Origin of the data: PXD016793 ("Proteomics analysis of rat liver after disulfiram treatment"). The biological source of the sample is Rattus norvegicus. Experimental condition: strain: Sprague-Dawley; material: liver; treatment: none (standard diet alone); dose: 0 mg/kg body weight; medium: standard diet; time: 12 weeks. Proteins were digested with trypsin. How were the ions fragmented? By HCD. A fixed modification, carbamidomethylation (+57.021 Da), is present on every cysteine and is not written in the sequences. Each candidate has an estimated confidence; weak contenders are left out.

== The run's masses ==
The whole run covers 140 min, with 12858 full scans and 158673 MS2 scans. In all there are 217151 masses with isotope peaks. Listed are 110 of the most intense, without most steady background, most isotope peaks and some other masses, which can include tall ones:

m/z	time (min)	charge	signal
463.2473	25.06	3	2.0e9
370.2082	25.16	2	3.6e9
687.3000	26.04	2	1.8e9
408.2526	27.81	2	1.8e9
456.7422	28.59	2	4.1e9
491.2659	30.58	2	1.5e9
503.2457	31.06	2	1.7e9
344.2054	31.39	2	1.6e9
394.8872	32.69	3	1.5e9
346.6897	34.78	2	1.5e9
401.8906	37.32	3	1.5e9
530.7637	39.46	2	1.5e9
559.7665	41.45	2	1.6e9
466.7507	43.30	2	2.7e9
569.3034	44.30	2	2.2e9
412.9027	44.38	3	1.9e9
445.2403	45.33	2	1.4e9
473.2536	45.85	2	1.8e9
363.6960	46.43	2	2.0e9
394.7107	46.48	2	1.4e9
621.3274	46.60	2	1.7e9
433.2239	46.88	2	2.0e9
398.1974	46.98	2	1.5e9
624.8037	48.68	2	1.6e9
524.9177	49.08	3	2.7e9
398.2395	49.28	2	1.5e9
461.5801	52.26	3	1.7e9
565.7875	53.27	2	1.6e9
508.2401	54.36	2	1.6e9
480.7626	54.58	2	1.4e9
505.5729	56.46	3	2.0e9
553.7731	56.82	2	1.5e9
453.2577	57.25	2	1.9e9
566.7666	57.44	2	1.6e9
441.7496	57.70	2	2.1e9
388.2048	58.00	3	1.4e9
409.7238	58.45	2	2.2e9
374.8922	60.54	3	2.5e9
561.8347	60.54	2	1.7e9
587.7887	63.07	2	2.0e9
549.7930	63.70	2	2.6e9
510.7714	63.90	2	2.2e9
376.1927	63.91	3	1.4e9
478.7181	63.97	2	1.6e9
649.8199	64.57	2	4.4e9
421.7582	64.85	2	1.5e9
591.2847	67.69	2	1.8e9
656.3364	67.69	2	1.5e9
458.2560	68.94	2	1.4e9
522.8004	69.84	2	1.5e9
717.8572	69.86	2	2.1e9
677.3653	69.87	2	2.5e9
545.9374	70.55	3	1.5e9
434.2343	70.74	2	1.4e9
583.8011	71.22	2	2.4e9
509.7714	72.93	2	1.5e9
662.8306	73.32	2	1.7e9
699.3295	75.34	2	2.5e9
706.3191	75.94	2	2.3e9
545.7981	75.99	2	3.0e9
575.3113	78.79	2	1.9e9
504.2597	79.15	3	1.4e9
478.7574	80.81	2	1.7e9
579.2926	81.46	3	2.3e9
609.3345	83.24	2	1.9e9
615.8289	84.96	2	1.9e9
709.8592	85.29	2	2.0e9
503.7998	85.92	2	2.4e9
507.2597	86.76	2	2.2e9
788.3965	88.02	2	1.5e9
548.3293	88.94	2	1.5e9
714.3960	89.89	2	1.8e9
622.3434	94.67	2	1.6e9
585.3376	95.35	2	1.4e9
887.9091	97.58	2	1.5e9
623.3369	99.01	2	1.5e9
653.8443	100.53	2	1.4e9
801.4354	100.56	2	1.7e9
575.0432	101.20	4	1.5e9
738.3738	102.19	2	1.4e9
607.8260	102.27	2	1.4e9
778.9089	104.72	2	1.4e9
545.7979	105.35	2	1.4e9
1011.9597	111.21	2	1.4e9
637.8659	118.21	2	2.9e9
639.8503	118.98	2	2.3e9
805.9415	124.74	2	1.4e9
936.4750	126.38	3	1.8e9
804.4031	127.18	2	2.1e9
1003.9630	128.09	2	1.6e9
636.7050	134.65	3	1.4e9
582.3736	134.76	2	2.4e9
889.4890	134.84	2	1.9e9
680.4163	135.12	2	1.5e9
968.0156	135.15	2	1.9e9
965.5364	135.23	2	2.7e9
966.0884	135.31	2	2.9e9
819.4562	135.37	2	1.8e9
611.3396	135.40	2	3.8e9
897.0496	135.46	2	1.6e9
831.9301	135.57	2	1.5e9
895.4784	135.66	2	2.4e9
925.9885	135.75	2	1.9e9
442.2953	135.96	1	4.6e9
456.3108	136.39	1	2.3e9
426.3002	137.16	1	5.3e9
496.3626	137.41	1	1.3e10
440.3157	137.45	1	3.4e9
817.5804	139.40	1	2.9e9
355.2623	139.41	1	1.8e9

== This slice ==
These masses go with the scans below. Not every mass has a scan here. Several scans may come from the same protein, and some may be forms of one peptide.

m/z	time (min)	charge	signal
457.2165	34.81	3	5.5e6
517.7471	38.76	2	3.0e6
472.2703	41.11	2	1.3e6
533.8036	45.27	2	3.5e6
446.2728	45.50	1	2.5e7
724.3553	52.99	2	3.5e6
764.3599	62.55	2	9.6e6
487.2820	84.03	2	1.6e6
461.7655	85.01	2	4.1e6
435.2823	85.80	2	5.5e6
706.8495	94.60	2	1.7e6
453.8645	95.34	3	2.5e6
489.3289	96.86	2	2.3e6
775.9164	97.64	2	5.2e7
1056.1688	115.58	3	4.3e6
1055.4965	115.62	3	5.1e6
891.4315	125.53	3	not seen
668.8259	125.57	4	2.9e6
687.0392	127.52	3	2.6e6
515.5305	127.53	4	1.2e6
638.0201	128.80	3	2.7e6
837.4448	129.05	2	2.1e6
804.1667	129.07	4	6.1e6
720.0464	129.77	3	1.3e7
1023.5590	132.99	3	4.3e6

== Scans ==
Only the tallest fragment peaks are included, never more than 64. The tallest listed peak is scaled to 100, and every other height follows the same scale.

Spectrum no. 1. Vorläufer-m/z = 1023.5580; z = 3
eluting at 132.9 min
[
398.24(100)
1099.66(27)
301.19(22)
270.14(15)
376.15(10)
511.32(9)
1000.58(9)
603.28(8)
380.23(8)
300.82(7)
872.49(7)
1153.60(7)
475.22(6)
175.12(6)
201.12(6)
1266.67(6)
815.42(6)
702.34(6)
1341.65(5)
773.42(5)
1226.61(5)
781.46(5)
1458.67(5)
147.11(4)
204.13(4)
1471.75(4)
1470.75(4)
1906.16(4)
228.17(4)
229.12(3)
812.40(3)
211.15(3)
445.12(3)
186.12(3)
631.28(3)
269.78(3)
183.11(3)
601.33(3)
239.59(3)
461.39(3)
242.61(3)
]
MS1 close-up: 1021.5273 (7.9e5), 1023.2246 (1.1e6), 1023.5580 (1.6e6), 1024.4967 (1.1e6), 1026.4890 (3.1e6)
Best candidate: VKPGYLGTAIVPYDVQVIDEQGNVLPPGK at M+2 (prob. 90%)
From: Acyl-coenzyme A synthetase ACSM2, mitochondrial (Acsm2, O70490)
Fragment annotation:
147.11 → y1
183.11 → b4-NH3++
186.12 → y2-H2O
201.12 → internal ID-CO
204.13 → y2
211.15 → b2-NH3
228.17 → b2
229.12 → internal ID
301.19 → y3
376.15 → internal PYD
380.23 → y4-H2O
398.24 → y4
475.22 → internal VPYD
511.32 → y5
603.28 → internal PYDVQ
702.34 → internal PYDVQV
1000.58 → b10
1099.66 → b11
1266.67 → y12

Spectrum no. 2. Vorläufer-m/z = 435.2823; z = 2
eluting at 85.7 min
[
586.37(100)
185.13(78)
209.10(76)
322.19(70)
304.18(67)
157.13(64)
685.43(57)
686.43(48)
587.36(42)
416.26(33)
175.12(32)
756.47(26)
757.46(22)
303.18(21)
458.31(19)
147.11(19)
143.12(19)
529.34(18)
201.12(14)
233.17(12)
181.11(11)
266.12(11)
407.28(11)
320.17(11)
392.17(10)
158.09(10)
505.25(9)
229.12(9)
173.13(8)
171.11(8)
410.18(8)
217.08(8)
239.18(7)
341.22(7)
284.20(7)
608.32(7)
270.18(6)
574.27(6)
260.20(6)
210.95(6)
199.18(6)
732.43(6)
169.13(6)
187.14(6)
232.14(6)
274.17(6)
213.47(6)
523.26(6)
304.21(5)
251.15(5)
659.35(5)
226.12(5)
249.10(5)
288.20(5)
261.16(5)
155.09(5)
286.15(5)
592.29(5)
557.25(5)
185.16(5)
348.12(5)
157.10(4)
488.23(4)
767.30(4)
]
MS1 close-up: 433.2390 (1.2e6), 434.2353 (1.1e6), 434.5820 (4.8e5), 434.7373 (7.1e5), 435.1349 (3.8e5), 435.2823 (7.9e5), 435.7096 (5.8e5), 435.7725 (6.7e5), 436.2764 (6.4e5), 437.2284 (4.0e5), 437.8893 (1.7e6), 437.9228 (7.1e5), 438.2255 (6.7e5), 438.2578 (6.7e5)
Best candidate: LAVGLIAGR (prob. 99%)
From: 3'-5' exoribonuclease HELZ2 (Helz2, D4ADC2)
Fragment annotation:
143.12 → internal AV-CO
157.10 → internal VG
157.13 → a2
158.09 → y1-NH3
171.11 → internal AV
175.12 → y1
185.13 → b2
232.14 → y2
270.18 → internal VGL
284.20 → b3
286.15 → y3-NH3
303.18 → y3
341.22 → b4
416.26 → y4
529.34 → y5
586.37 → y6
685.43 → y7
756.47 → y8

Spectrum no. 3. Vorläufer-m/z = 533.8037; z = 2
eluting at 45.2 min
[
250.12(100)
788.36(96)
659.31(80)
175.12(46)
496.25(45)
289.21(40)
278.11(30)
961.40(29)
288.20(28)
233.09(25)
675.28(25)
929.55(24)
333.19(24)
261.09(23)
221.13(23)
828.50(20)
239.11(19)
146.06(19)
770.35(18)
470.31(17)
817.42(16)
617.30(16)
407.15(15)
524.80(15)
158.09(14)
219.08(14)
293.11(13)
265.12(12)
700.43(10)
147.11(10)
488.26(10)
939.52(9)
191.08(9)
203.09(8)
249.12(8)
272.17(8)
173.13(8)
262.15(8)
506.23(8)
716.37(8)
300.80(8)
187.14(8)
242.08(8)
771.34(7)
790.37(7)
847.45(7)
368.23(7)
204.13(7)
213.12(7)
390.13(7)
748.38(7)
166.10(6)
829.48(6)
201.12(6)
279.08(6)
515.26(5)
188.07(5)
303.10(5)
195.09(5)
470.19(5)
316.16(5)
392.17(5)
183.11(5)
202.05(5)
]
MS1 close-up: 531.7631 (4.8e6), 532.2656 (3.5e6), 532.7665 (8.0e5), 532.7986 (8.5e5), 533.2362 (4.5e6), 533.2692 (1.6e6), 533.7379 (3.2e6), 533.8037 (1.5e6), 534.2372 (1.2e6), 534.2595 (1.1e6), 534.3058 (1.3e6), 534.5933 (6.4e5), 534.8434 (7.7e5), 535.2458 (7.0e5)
Best candidate: HTQTLTPLR (prob. 99%)
From: 3'-5' exoribonuclease HELZ2 (Helz2, D4ADC2)
Fragment annotation:
158.09 → y1-NH3
175.12 → y1
239.11 → b2
288.20 → y2
368.23 → y3-NH3
524.80 → prec-H2O++
700.43 → y6
828.50 → y7
929.55 → y8

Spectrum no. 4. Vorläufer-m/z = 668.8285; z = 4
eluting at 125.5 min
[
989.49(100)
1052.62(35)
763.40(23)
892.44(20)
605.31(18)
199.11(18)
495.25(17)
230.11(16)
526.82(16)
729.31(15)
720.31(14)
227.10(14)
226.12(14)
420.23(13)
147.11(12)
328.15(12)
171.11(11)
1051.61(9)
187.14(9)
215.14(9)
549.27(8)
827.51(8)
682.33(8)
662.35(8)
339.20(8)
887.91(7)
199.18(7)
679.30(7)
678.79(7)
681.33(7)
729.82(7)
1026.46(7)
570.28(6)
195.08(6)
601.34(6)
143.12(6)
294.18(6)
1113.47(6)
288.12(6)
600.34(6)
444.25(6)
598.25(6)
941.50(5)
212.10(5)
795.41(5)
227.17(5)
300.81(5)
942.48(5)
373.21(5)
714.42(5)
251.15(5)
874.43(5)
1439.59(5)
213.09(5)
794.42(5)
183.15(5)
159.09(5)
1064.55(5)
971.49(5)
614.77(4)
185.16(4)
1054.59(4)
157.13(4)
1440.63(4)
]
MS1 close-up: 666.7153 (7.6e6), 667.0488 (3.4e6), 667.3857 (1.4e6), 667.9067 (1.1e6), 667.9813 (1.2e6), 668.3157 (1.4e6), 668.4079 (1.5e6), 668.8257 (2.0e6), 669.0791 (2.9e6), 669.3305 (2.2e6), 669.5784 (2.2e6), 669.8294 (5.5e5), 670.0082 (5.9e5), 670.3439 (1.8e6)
Best candidate: FPHLHSCFSGGETLLPETLESWK (prob. 99%)
From: Acyl-coenzyme A synthetase ACSM2, mitochondrial (Acsm2, O70490)
Fragment annotation:
147.11 → y1
159.09 → imm. W
187.14 → internal TL-CO
199.11 → internal PE-CO
199.18 → internal LL-CO
215.14 → internal TL
227.10 → internal PE
227.17 → internal LL
251.15 → internal HL
288.12 → internal GET
328.15 → internal PET
420.23 → y3
495.25 → y8++
549.27 → y4
570.28 → internal PETLE
662.35 → y5
678.79 → b12++
679.30 → b12++ 13C
720.31 → b13-H2O++
763.40 → y6
874.43 → y7-H2O
892.44 → y7
971.49 → y8-H2O
989.49 → y8
1026.46 → b8

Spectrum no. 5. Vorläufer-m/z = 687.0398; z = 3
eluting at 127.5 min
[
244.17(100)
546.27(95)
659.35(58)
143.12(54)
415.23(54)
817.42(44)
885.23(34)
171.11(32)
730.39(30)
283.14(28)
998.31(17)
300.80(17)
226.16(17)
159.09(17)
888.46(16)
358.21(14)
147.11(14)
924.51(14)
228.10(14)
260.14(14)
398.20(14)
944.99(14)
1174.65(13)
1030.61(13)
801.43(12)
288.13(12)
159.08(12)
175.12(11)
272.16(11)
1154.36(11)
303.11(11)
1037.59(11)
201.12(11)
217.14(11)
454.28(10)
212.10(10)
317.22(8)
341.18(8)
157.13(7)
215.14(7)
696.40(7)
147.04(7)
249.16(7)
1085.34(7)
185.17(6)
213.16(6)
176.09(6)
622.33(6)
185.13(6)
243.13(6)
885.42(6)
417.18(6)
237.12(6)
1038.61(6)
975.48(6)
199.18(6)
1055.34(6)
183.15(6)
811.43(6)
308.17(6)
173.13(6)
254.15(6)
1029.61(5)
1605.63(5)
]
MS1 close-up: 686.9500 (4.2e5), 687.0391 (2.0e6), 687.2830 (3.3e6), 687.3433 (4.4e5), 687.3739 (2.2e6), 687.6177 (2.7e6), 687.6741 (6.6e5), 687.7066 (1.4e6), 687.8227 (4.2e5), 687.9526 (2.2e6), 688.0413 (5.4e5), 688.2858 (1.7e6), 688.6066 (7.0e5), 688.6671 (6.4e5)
Best candidate: AVTWEQGLHILDLEHGLK (prob. 99%)
From: 3'-5' exoribonuclease HELZ2 (Helz2, D4ADC2)
Fragment annotation:
143.12 → a2
147.11 → y1
159.09 → imm. W
171.11 → b2
244.17 → a3
254.15 → b3-H2O
272.16 → b3
308.17 → internal GLH
317.22 → y3
417.18 → internal TWE
454.28 → y4
696.40 → y6
730.39 → b13-NH3++
801.43 → y14++
811.43 → y7
924.51 → y8
944.99 → y16++
1037.59 → y9
1174.65 → y10

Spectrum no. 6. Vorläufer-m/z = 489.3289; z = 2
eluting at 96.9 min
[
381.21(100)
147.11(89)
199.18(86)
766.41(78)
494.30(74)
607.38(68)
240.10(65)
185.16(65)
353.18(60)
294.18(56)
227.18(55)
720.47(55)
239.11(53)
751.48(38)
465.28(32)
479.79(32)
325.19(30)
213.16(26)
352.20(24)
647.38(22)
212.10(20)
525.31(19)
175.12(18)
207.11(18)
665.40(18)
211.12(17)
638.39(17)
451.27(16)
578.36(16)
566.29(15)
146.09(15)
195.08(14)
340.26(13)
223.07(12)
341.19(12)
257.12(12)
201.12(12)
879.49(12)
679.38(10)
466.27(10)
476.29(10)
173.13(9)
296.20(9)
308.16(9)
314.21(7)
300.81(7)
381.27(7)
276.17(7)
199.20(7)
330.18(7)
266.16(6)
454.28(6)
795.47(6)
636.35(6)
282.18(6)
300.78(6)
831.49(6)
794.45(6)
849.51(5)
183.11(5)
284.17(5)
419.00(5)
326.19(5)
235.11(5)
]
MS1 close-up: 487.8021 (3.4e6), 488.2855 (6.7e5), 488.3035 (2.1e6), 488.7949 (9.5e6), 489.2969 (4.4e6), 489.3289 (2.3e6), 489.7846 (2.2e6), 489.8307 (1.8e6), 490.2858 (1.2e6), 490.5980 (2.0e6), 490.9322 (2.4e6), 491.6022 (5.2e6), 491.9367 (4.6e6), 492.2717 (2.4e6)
Best candidate: LILLALGHK (prob. 99%)
From: 3'-5' exoribonuclease HELZ2 (Helz2, D4ADC2)
Fragment annotation:
147.11 → y1
199.18 → a2
227.18 → b2
266.16 → y2-H2O
284.17 → y2
340.26 → b3
341.19 → y3
454.28 → y4
525.31 → y5
638.39 → y6
751.48 → y7
Likely also present: QQILLSFK, charge 2, m/z 488.80; its peaks: b2 257.12, y2 294.18, y3 381.21, y4 494.30, y5 607.38, y6 720.47

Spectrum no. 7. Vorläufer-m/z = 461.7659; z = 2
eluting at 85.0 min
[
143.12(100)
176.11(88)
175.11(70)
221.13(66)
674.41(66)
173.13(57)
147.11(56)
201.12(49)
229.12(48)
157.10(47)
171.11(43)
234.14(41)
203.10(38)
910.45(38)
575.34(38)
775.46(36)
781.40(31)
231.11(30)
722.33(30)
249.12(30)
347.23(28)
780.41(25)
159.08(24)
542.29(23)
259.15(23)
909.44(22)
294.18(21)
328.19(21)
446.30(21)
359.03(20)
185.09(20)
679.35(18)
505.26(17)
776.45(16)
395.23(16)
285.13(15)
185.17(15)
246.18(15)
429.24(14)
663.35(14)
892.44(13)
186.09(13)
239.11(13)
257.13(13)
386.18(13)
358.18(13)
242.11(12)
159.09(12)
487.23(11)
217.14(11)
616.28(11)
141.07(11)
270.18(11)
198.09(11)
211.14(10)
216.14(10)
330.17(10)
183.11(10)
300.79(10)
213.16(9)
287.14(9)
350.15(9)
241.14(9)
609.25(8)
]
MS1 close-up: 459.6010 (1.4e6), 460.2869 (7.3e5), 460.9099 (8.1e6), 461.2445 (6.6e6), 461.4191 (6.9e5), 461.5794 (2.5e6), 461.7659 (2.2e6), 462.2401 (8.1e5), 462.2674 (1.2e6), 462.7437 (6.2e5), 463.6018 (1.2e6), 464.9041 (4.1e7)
Best candidate: FTVEVLSK (prob. 99%)
From: 3'-5' exoribonuclease HELZ2 (Helz2, D4ADC2)
Fragment annotation:
147.11 → y1
216.14 → y2-H2O
221.13 → a2
231.11 → b2-H2O
234.14 → y2
249.12 → b2
328.19 → internal VEV
347.23 → y3
429.24 → internal TVEV
446.30 → y4
575.34 → y5
674.41 → y6
775.46 → y7
Likely also present: TTGIVETHFTFK, charge 3, m/z 460.91; its peaks: b2 203.10, y2 294.18, y3 395.23, y4 542.29, y5 679.35, y6 780.41, y7 909.44

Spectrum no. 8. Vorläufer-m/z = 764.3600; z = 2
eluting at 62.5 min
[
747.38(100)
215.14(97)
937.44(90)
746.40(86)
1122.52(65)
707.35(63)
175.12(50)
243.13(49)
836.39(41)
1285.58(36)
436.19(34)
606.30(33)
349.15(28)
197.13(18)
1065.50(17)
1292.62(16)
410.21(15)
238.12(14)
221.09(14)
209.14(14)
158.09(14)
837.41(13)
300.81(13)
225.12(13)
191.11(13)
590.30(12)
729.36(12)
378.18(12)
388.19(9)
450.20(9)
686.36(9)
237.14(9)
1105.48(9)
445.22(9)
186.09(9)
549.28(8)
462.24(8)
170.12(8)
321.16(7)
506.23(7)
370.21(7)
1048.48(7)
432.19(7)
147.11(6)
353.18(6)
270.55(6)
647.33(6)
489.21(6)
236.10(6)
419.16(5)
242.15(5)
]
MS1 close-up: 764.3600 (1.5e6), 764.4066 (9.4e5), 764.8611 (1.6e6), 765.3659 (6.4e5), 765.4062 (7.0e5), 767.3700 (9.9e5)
Best candidate: EIYGQTETGITCR (prob. 99%)
From: Acyl-coenzyme A synthetase ACSM2, mitochondrial (Acsm2, O70490)
Fragment annotation:
158.09 → y1-NH3
175.12 → y1
186.09 → internal GQ
215.14 → a2
221.09 → internal YG
225.12 → b2-H2O
243.13 → b2
349.15 → internal YGQ
388.19 → b3-H2O
419.16 → y3-NH3
432.19 → internal GITC
436.19 → y3
445.22 → b4-H2O
450.20 → internal YGQT
462.24 → internal IYGQ
549.28 → y4
606.30 → y5
707.35 → y6
836.39 → y7
937.44 → y8
1048.48 → y9-NH3
1065.50 → y9
1105.48 → y10-NH3
1122.52 → y10
1285.58 → y11

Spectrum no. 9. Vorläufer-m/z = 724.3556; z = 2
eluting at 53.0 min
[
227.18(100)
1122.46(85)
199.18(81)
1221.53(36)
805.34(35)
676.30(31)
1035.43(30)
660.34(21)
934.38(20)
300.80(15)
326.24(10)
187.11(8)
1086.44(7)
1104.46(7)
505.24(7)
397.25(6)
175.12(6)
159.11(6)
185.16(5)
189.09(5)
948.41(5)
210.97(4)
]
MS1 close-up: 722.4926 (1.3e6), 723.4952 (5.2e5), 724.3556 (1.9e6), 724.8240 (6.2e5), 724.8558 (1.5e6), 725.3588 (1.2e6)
Best candidate: LLVSTEEGNENSR (prob. 99%)
From: 3'-5' exoribonuclease HELZ2 (Helz2, D4ADC2)
Fragment annotation:
159.11 → internal VS-CO
175.12 → y1
187.11 → internal VS
189.09 → internal ST
199.18 → a2
227.18 → b2
326.24 → b3
505.24 → y4
676.30 → y6
805.34 → y7
934.38 → y8
1035.43 → y9
1104.46 → y10-H2O
1122.46 → y10
1221.53 → y11

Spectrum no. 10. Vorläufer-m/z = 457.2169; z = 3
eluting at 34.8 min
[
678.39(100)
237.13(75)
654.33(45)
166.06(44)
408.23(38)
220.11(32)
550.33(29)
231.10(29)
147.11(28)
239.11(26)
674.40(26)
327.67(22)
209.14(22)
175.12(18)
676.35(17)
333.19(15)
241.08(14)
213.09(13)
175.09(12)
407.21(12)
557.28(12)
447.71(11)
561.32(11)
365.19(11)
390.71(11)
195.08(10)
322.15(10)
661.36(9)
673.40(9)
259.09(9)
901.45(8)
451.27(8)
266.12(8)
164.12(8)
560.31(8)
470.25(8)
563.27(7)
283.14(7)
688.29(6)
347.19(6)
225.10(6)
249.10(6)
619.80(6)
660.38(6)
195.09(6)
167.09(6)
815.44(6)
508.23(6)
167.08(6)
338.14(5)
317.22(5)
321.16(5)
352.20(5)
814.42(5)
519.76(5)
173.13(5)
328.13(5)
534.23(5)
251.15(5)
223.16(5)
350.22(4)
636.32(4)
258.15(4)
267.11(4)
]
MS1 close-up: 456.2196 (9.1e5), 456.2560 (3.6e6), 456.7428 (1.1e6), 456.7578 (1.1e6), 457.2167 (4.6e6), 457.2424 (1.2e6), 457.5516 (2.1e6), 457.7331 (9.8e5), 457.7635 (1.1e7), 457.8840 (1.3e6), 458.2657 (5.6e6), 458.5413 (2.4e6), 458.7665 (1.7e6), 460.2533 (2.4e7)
Best candidate: MAEHSHCSLGLK (prob. 90%)
From: Acyl-coenzyme A synthetase ACSM2, mitochondrial (Acsm2, O70490)
Fragment annotation:
147.11 → y1
175.09 → a2
317.22 → y3
519.76 → y9++
619.80 → y11++
814.42 → y7
901.45 → y8
Likely also present: VHQVLYR, charge 2, m/z 457.76; its peaks: y1 175.12, b2 237.13, b3 365.19, y3 451.27, y4 550.33, y5 678.39, y6 815.44

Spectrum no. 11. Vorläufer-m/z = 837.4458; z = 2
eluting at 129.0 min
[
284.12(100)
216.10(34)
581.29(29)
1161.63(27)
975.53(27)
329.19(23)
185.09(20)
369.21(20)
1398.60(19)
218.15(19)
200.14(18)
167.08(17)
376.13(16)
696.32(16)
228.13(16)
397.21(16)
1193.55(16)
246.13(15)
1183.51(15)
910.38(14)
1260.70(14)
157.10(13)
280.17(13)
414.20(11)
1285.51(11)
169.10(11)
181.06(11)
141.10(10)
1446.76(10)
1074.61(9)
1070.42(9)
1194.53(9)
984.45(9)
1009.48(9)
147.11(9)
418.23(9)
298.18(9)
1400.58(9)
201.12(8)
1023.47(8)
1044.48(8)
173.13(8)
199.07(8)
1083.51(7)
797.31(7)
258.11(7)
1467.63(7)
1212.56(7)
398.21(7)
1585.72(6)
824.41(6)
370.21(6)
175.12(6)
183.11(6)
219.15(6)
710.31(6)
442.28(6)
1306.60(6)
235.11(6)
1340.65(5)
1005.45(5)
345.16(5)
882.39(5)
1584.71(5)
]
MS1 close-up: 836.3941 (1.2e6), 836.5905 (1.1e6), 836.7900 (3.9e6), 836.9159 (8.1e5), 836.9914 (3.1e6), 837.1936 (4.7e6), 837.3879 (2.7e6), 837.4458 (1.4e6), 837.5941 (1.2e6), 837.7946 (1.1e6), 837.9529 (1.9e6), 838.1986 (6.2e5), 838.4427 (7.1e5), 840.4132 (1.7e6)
Best candidate: NLGEVSVGSFEILPGR (prob. 99%)
From: 3'-5' exoribonuclease HELZ2 (Helz2, D4ADC2)
Fragment annotation:
175.12 → y1
200.14 → a2
228.13 → b2
329.19 → y3
414.20 → b4
442.28 → y4
975.53 → y9
1161.63 → y11
1260.70 → y12
1446.76 → y14

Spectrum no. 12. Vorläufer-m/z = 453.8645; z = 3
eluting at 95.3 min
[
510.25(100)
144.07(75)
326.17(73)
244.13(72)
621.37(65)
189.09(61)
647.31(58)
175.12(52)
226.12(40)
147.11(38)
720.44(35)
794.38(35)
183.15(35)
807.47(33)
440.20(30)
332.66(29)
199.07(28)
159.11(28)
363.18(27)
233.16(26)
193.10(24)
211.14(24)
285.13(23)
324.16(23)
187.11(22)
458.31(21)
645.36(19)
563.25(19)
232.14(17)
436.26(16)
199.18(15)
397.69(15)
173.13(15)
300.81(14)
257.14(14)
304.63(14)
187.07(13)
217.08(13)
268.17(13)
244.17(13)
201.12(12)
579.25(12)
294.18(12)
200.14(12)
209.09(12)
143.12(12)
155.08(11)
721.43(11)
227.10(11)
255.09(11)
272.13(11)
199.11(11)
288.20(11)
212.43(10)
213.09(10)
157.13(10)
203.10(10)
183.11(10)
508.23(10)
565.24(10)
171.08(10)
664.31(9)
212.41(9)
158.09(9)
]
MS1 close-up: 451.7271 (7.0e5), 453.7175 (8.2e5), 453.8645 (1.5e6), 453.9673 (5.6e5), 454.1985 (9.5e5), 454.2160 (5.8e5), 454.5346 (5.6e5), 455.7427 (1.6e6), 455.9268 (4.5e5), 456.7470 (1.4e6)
Best candidate: DTEGYFHFMGR (prob. 99%)
From: Acyl-coenzyme A synthetase ACSM2, mitochondrial (Acsm2, O70490)
Fragment annotation:
158.09 → y1-NH3
175.12 → y1
189.09 → a2
199.07 → b2-H2O
217.08 → b2
232.14 → y2
324.16 → y5++
363.18 → y3
397.69 → y6++
510.25 → y4
563.25 → y9-H2O++
647.31 → y5
794.38 → y6

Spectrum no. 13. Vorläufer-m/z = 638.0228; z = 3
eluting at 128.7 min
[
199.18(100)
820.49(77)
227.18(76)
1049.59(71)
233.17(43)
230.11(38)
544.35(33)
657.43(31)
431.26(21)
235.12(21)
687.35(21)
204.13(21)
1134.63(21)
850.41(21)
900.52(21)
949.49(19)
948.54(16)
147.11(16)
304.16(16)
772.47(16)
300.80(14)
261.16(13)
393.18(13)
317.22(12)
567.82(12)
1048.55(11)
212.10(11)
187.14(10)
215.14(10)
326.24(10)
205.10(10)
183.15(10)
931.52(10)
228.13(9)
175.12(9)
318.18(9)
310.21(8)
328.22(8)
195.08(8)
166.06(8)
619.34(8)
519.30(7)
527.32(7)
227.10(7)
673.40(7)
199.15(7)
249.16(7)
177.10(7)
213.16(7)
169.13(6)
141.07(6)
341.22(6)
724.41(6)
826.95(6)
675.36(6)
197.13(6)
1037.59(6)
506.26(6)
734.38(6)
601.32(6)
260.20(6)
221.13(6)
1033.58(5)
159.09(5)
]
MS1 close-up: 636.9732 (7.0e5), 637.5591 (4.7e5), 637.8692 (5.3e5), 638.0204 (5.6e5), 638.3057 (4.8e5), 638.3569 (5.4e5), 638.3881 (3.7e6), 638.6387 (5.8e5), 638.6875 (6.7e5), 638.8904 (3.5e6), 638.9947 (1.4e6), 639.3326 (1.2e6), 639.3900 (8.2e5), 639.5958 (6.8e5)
Best candidate: FLGFVVDPHQVNVAITR (prob. 99%)
From: 3'-5' exoribonuclease HELZ2 (Helz2, D4ADC2)
Fragment annotation:
175.12 → y1
233.17 → a2
261.16 → b2
318.18 → b3
519.30 → y9++
567.82 → y10++
673.40 → y6
724.41 → y13++
772.47 → y7
900.52 → y8
1037.59 → y9
1134.63 → y10
Likely also present: LLTQYILNLGK, charge 2, m/z 638.39; its peaks: y1 147.11, y2 204.13, b2 227.18, y3 317.22, b3 328.22, y4 431.26, y5 544.35, b5 619.34, y6 657.43, y7 820.49, y9 1049.59

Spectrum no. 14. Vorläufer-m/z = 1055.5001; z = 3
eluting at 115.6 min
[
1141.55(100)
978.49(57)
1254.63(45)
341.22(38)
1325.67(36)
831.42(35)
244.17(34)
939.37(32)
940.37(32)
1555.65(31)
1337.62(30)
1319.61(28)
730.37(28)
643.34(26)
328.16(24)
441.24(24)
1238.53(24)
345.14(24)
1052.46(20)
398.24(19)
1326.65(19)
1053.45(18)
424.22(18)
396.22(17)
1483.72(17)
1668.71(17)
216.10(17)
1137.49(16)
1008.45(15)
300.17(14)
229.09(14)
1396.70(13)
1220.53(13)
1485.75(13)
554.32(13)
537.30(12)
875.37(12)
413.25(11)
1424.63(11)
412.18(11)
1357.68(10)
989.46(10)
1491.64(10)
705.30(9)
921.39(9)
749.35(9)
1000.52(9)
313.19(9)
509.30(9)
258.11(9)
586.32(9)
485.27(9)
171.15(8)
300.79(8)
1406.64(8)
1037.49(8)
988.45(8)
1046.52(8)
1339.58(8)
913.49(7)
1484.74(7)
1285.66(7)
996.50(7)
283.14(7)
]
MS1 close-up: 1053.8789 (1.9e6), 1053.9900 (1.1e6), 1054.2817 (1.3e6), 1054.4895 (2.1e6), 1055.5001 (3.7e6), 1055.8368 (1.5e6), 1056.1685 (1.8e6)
Best candidate: DASPIHQCVETVSQESAAIYFTSGTSGPPK (prob. 99%)
From: Acyl-coenzyme A synthetase ACSM2, mitochondrial (Acsm2, O70490)
Fragment annotation:
216.10 → internal SQ
244.17 → y2
258.11 → internal QE
341.22 → y3
345.14 → internal SQE
398.24 → y4
412.18 → internal YFT
485.27 → y5
586.32 → y6
643.34 → y7
730.37 → y8
749.35 → b7
831.42 → y9
978.49 → y10
1008.45 → b9
1137.49 → b10
1141.55 → y11
1220.53 → b11-H2O
1238.53 → b11
1254.63 → y12
1319.61 → b12-H2O
1325.67 → y13
1337.62 → b12
1396.70 → y14
1406.64 → b13-H2O
1424.63 → b13
1483.72 → y15

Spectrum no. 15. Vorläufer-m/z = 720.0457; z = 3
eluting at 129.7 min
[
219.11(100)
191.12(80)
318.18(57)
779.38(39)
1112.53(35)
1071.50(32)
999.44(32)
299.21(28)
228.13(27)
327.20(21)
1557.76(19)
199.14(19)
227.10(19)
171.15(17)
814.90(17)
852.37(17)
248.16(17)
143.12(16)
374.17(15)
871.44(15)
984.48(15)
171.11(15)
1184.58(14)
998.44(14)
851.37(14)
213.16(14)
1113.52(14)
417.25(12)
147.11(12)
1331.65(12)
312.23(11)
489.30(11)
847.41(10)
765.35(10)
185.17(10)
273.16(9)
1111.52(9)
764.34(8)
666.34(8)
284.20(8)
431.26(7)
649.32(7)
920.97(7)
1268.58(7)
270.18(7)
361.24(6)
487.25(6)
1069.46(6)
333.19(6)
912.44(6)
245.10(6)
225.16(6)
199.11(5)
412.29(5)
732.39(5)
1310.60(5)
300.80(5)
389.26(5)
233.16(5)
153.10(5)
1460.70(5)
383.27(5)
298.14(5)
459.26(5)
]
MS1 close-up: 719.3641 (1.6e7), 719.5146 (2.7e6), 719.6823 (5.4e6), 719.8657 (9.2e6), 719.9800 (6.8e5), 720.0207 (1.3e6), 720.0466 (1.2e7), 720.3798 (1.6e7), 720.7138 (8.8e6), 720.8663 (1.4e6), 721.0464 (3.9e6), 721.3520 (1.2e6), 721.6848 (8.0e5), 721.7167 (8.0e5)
Best candidate: AFVVLAPEFLSHDQDQLTK (prob. 99%)
From: Acyl-coenzyme A synthetase ACSM2, mitochondrial (Acsm2, O70490)
Fragment annotation:
147.11 → y1
171.15 → internal VV-CO
185.17 → internal VL-CO
191.12 → a2
199.11 → internal PE-CO
199.14 → internal VV
213.16 → internal VL
219.11 → b2
227.10 → internal PE
248.16 → y2
284.20 → internal VLA
298.14 → internal APE
312.23 → internal VVL
318.18 → b3
361.24 → y3
374.17 → internal PEF
383.27 → internal VVLA
389.26 → a4
417.25 → b4
487.25 → internal PEFL
489.30 → y4
666.34 → y11++
732.39 → y6
779.38 → y13++
814.90 → y14++
847.41 → y7
871.44 → y15++
920.97 → y16++
984.48 → y8
1071.50 → y9
1184.58 → y10
1331.65 → y11
1460.70 → y12
1557.76 → y13

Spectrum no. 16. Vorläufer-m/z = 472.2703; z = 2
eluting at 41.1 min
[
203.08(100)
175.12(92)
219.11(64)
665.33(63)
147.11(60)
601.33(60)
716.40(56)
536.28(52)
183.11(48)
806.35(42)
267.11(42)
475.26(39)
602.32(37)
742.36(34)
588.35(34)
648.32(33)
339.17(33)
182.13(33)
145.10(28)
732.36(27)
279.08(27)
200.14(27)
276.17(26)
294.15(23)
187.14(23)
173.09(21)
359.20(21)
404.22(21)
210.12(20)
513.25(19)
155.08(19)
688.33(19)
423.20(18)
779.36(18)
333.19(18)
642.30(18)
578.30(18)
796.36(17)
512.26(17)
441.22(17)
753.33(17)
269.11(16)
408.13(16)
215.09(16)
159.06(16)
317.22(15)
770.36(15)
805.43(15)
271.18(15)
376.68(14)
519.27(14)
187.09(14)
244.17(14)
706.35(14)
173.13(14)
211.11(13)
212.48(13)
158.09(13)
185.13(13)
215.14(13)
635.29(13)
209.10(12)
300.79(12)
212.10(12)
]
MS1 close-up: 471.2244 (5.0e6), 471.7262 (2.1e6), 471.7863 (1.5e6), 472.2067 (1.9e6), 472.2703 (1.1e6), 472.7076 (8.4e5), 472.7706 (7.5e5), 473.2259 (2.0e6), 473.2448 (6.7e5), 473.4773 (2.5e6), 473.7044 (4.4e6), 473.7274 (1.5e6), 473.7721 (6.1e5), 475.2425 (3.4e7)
Best candidate: QVQLAAGTR (prob. 99%)
From: 3'-5' exoribonuclease HELZ2 (Helz2, D4ADC2)
Fragment annotation:
158.09 → y1-NH3
175.12 → y1
200.14 → a2
210.12 → b2-H2O
211.11 → b2-NH3
276.17 → y2
333.19 → y3
339.17 → b3-NH3
404.22 → y4
475.26 → y5
588.35 → y6
716.40 → y7

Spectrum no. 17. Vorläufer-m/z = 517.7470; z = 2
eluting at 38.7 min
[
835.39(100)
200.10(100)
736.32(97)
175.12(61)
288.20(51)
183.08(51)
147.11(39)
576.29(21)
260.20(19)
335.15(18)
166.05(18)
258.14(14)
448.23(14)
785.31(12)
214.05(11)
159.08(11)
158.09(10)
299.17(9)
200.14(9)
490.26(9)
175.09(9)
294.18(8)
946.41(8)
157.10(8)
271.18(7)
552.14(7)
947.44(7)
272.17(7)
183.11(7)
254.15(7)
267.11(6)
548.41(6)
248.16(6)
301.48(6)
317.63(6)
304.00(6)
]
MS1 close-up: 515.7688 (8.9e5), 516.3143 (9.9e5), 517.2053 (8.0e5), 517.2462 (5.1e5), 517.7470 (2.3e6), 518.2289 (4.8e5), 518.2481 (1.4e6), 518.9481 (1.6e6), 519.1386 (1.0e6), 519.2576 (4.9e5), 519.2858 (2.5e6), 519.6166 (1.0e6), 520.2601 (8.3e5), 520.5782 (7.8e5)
Best candidate: AQVCQLCR (prob. 99%)
From: RUN and FYVE domain containing 3 (Rufy3, A0A8I6ARF6)
Fragment annotation:
158.09 → y1-NH3
175.12 → y1
183.08 → b2-NH3
200.10 → b2
271.18 → a3
299.17 → b3
335.15 → y2
448.23 → y3
576.29 → y4
736.32 → y5
835.39 → y6

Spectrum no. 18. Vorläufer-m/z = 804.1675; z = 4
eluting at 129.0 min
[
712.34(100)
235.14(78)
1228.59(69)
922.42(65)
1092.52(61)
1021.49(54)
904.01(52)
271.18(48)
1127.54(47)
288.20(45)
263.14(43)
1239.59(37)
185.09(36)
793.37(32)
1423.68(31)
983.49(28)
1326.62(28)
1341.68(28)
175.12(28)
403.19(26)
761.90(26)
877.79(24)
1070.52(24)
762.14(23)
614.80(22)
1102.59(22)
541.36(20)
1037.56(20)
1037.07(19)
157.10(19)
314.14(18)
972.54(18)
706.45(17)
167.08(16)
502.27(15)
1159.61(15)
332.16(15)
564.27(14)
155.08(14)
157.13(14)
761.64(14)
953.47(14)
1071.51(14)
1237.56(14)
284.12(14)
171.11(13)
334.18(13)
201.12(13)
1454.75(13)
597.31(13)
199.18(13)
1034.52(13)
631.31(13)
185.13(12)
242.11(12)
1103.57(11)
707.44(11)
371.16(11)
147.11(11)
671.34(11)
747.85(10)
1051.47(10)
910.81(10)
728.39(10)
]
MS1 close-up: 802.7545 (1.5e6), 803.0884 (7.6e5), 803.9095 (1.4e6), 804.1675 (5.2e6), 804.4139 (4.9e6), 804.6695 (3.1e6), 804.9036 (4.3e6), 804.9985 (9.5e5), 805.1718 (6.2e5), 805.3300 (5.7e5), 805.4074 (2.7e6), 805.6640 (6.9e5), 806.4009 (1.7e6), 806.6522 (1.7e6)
Best candidate: IGPSEVENALMEHPAVVETAVISSPDPIRR (prob. 90%)
From: Acyl-coenzyme A synthetase ACSM2, mitochondrial (Acsm2, O70490)
Fragment annotation:
171.11 → b2
175.12 → y1
242.11 → internal GPS
271.18 → y4++
371.16 → internal GPSE
541.36 → y4
761.64 → y28++++
761.90 → y28++++ 13C
762.14 → y28++++ 13C2
877.79 → y24+++
904.01 → y17++
910.81 → y25+++
972.54 → y18++
1037.07 → y19++
1102.59 → y20++
Likely also present: IAPSFAVESMEDALK, charge 2, m/z 804.40; its peaks: y1 147.11, b2 185.13, y7 793.37, y8 922.42, y9 1021.49, y10 1092.52, y11 1239.59, y12 1326.62, y13 1423.68

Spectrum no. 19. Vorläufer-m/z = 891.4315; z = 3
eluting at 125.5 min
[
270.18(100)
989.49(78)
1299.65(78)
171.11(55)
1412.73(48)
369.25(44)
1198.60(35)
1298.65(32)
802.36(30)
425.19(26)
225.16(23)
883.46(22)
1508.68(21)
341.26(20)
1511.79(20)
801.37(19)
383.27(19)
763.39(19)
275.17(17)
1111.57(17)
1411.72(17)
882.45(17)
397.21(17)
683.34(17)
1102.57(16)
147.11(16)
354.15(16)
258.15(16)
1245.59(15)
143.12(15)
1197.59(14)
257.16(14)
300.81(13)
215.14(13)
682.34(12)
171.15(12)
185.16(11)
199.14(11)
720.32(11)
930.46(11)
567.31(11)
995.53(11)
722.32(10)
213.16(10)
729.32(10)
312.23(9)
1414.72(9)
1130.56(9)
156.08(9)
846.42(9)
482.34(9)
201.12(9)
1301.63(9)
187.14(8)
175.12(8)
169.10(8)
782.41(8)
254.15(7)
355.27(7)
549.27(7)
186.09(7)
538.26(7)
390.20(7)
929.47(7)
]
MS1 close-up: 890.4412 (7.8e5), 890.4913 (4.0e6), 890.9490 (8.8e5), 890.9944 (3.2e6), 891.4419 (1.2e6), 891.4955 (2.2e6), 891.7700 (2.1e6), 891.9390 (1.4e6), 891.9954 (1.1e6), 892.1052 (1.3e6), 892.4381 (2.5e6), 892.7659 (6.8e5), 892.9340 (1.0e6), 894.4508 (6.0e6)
The same neutral mass as scan 4, at another charge and at about the same time. Recurring here: that scan's y1, y4, y6 and y8.
Best candidate: FPHLHSCFSGGETLLPETLESWK (prob. 90%)
From: Acyl-coenzyme A synthetase ACSM2, mitochondrial (Acsm2, O70490)
Fragment annotation:
147.11 → y1
549.27 → y4
720.32 → b13-H2O++
729.32 → b13++
763.39 → y6
989.49 → y8
1102.57 → y9
Likely also present: VAVVITSDITVDSSFVK, charge 2, m/z 890.49; its peaks: b2 171.11, b3 270.18, b4 369.25, b5 482.34, y5 567.31, y6 682.34, y8 882.45, y9 995.53, y12 1298.65, y13 1411.72

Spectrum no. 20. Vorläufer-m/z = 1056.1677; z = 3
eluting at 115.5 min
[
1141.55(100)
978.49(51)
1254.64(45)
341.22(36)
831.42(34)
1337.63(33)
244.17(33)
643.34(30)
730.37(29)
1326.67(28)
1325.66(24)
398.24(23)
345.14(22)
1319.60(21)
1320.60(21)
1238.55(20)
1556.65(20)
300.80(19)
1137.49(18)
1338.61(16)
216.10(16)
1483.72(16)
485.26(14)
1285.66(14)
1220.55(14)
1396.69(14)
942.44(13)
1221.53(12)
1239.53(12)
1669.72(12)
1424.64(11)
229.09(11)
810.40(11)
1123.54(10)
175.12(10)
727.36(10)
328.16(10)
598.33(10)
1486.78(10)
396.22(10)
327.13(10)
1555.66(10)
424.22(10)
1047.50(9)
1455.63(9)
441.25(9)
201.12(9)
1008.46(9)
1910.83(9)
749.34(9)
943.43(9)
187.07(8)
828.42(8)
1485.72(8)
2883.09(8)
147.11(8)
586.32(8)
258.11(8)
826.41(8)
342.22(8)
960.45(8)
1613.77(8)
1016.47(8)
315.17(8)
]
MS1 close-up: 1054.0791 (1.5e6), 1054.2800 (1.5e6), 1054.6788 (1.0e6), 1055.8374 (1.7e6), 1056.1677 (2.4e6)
Best candidate: DASPIHQCVETVSQESAAIYFTSGTSGPPK at M+2 (prob. 98%)
From: Acyl-coenzyme A synthetase ACSM2, mitochondrial (Acsm2, O70490)
Fragment annotation:
147.11 → y1
187.07 → b2
201.12 → internal TV
216.10 → internal SQ
244.17 → y2
258.11 → internal QE
315.17 → internal VSQ
327.13 → internal SQE-H2O
341.22 → y3
345.14 → internal SQE
398.24 → y4
424.22 → internal IYF
586.32 → y6
643.34 → y7
730.37 → y8
831.42 → y9
978.49 → y10
1008.46 → b9
1123.54 → y11-H2O
1137.49 → b10
1141.55 → y11
1220.55 → b11-H2O
1221.53 → b11-NH3
1238.55 → b11
1254.64 → y12
1319.60 → b12-H2O
1320.60 → b12-NH3
1325.66 → y13
1326.67 → y13 13C
1337.63 → b12
1396.69 → y14
1424.64 → b13
1483.72 → y15
1910.83 → b18

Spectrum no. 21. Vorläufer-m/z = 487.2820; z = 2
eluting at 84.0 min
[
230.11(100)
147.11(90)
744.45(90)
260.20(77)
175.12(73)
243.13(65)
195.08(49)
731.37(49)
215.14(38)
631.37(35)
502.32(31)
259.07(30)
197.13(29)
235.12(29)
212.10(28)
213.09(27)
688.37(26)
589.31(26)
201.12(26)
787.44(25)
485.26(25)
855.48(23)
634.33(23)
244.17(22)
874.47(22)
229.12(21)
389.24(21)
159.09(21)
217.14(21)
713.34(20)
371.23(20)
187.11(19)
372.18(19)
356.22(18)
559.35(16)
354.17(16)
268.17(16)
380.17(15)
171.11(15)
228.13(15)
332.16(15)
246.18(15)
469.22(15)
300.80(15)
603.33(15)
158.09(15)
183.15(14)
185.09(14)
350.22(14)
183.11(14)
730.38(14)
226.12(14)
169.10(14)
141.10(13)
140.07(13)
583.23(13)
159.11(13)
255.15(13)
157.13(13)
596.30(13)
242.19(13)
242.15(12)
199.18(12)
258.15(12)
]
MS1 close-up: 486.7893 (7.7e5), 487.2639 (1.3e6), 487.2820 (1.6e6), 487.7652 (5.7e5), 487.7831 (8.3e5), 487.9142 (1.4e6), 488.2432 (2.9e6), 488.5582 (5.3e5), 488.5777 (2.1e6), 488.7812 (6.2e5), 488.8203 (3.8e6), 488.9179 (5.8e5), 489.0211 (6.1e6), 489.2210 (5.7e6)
Best candidate: TQLELELK (prob. 95%)
From: RUN and FYVE domain containing 3 (Rufy3, A0A8I6ARF6)
Fragment annotation:
147.11 → y1
212.10 → b2-H2O
213.09 → b2-NH3
230.11 → b2
242.19 → y2-H2O
260.20 → y2
354.17 → internal ELE-H2O
356.22 → internal LEL
371.23 → y3-H2O
372.18 → internal ELE
389.24 → y3
485.26 → internal LELE
502.32 → y4
631.37 → y5
744.45 → y6
855.48 → y7-NH3

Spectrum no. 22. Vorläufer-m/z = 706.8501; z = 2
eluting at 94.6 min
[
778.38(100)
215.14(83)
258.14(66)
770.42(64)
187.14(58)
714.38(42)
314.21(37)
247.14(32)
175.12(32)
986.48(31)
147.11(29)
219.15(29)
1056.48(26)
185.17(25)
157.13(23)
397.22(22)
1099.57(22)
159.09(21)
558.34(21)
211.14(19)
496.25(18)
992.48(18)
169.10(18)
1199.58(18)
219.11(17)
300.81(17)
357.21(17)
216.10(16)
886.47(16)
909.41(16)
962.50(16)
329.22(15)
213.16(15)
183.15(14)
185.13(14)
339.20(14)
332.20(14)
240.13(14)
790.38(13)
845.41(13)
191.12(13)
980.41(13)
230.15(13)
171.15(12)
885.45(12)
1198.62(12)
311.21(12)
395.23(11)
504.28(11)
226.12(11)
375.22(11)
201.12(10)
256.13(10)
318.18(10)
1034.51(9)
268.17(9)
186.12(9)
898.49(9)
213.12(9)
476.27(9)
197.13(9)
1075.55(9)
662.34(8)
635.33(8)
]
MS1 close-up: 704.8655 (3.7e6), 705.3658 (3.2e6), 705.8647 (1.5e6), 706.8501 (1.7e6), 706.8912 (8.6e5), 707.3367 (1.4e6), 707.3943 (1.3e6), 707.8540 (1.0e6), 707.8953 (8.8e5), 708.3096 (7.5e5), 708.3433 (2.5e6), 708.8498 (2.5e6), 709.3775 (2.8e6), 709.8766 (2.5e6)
Best candidate: SGLVFMPGTTQM(+15.99)K (prob. 90%)
From: Acyl-coenzyme A synthetase ACSM2, mitochondrial (Acsm2, O70490)
Fragment annotation:
147.11 → y1
230.15 → a3
240.13 → b3-H2O
256.13 → internal PGT
258.14 → b3
329.22 → a4
339.20 → b4-H2O
357.21 → b4
504.28 → b5
635.33 → b6
714.38 → y7-CH4SO
778.38 → y7
845.41 → y8-CH4SO
909.41 → y8
992.48 → y9-CH4SO
1056.48 → y9

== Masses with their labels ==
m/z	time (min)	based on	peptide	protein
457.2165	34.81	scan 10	MAEHSHCSLGLK	Acsm2
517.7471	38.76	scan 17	AQVCQLCR	Rufy3
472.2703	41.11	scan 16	QVQLAAGTR	Helz2
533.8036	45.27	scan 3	HTQTLTPLR	Helz2
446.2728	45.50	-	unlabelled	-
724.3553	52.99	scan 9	LLVSTEEGNENSR	Helz2
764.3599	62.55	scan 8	EIYGQTETGITCR	Acsm2
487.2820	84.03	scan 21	TQLELELK	Rufy3
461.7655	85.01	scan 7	FTVEVLSK	Helz2
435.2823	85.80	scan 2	LAVGLIAGR	Helz2
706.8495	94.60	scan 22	SGLVFMPGTTQM(+15.99)K	Acsm2
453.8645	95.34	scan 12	DTEGYFHFMGR	Acsm2
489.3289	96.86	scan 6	LILLALGHK	Helz2
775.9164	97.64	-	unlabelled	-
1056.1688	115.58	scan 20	DASPIHQCVETVSQESAAIYFTSGTSGPPK at M+2	Acsm2
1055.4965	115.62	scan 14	DASPIHQCVETVSQESAAIYFTSGTSGPPK	Acsm2
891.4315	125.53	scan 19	FPHLHSCFSGGETLLPETLESWK	Acsm2
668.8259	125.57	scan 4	FPHLHSCFSGGETLLPETLESWK	Acsm2
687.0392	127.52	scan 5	AVTWEQGLHILDLEHGLK	Helz2
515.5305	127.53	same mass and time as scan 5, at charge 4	AVTWEQGLHILDLEHGLK	Helz2
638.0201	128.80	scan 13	FLGFVVDPHQVNVAITR	Helz2
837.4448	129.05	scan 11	NLGEVSVGSFEILPGR	Helz2
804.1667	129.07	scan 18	IGPSEVENALMEHPAVVETAVISSPDPIRR	Acsm2
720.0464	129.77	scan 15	AFVVLAPEFLSHDQDQLTK	Acsm2
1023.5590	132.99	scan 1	VKPGYLGTAIVPYDVQVIDEQGNVLPPGK at M+2	Acsm2

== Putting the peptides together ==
- Scans 1, 4, 8, 10, 12, 14, 15, 18, 19, 20 and 22: 9 peptides of Acyl-coenzyme A synthetase ACSM2, mitochondrial (Acsm2, O70490). These scans cover residues 129-141, 200-241, 328-350, 359-371, 378-406, 451-461, 473-502 and 507-525 of its 572 residues.
- Scans 2, 3, 5, 6, 7, 9, 11, 13 and 16: 9 peptides of 3'-5' exoribonuclease HELZ2 (Helz2, D4ADC2). These scans cover residues 766-774, 1095-1110, 1521-1538, 1777-1785, 1835-1843, 1916-1924, 2324-2331, 2774-2786 and 2879-2895 of its 2967 residues.
- Scans 17 and 21: 2 peptides of RUN and FYVE domain containing 3 (Rufy3, A0A8I6ARF6). These scans cover residues 555-562 and 626-633 of its 687 residues.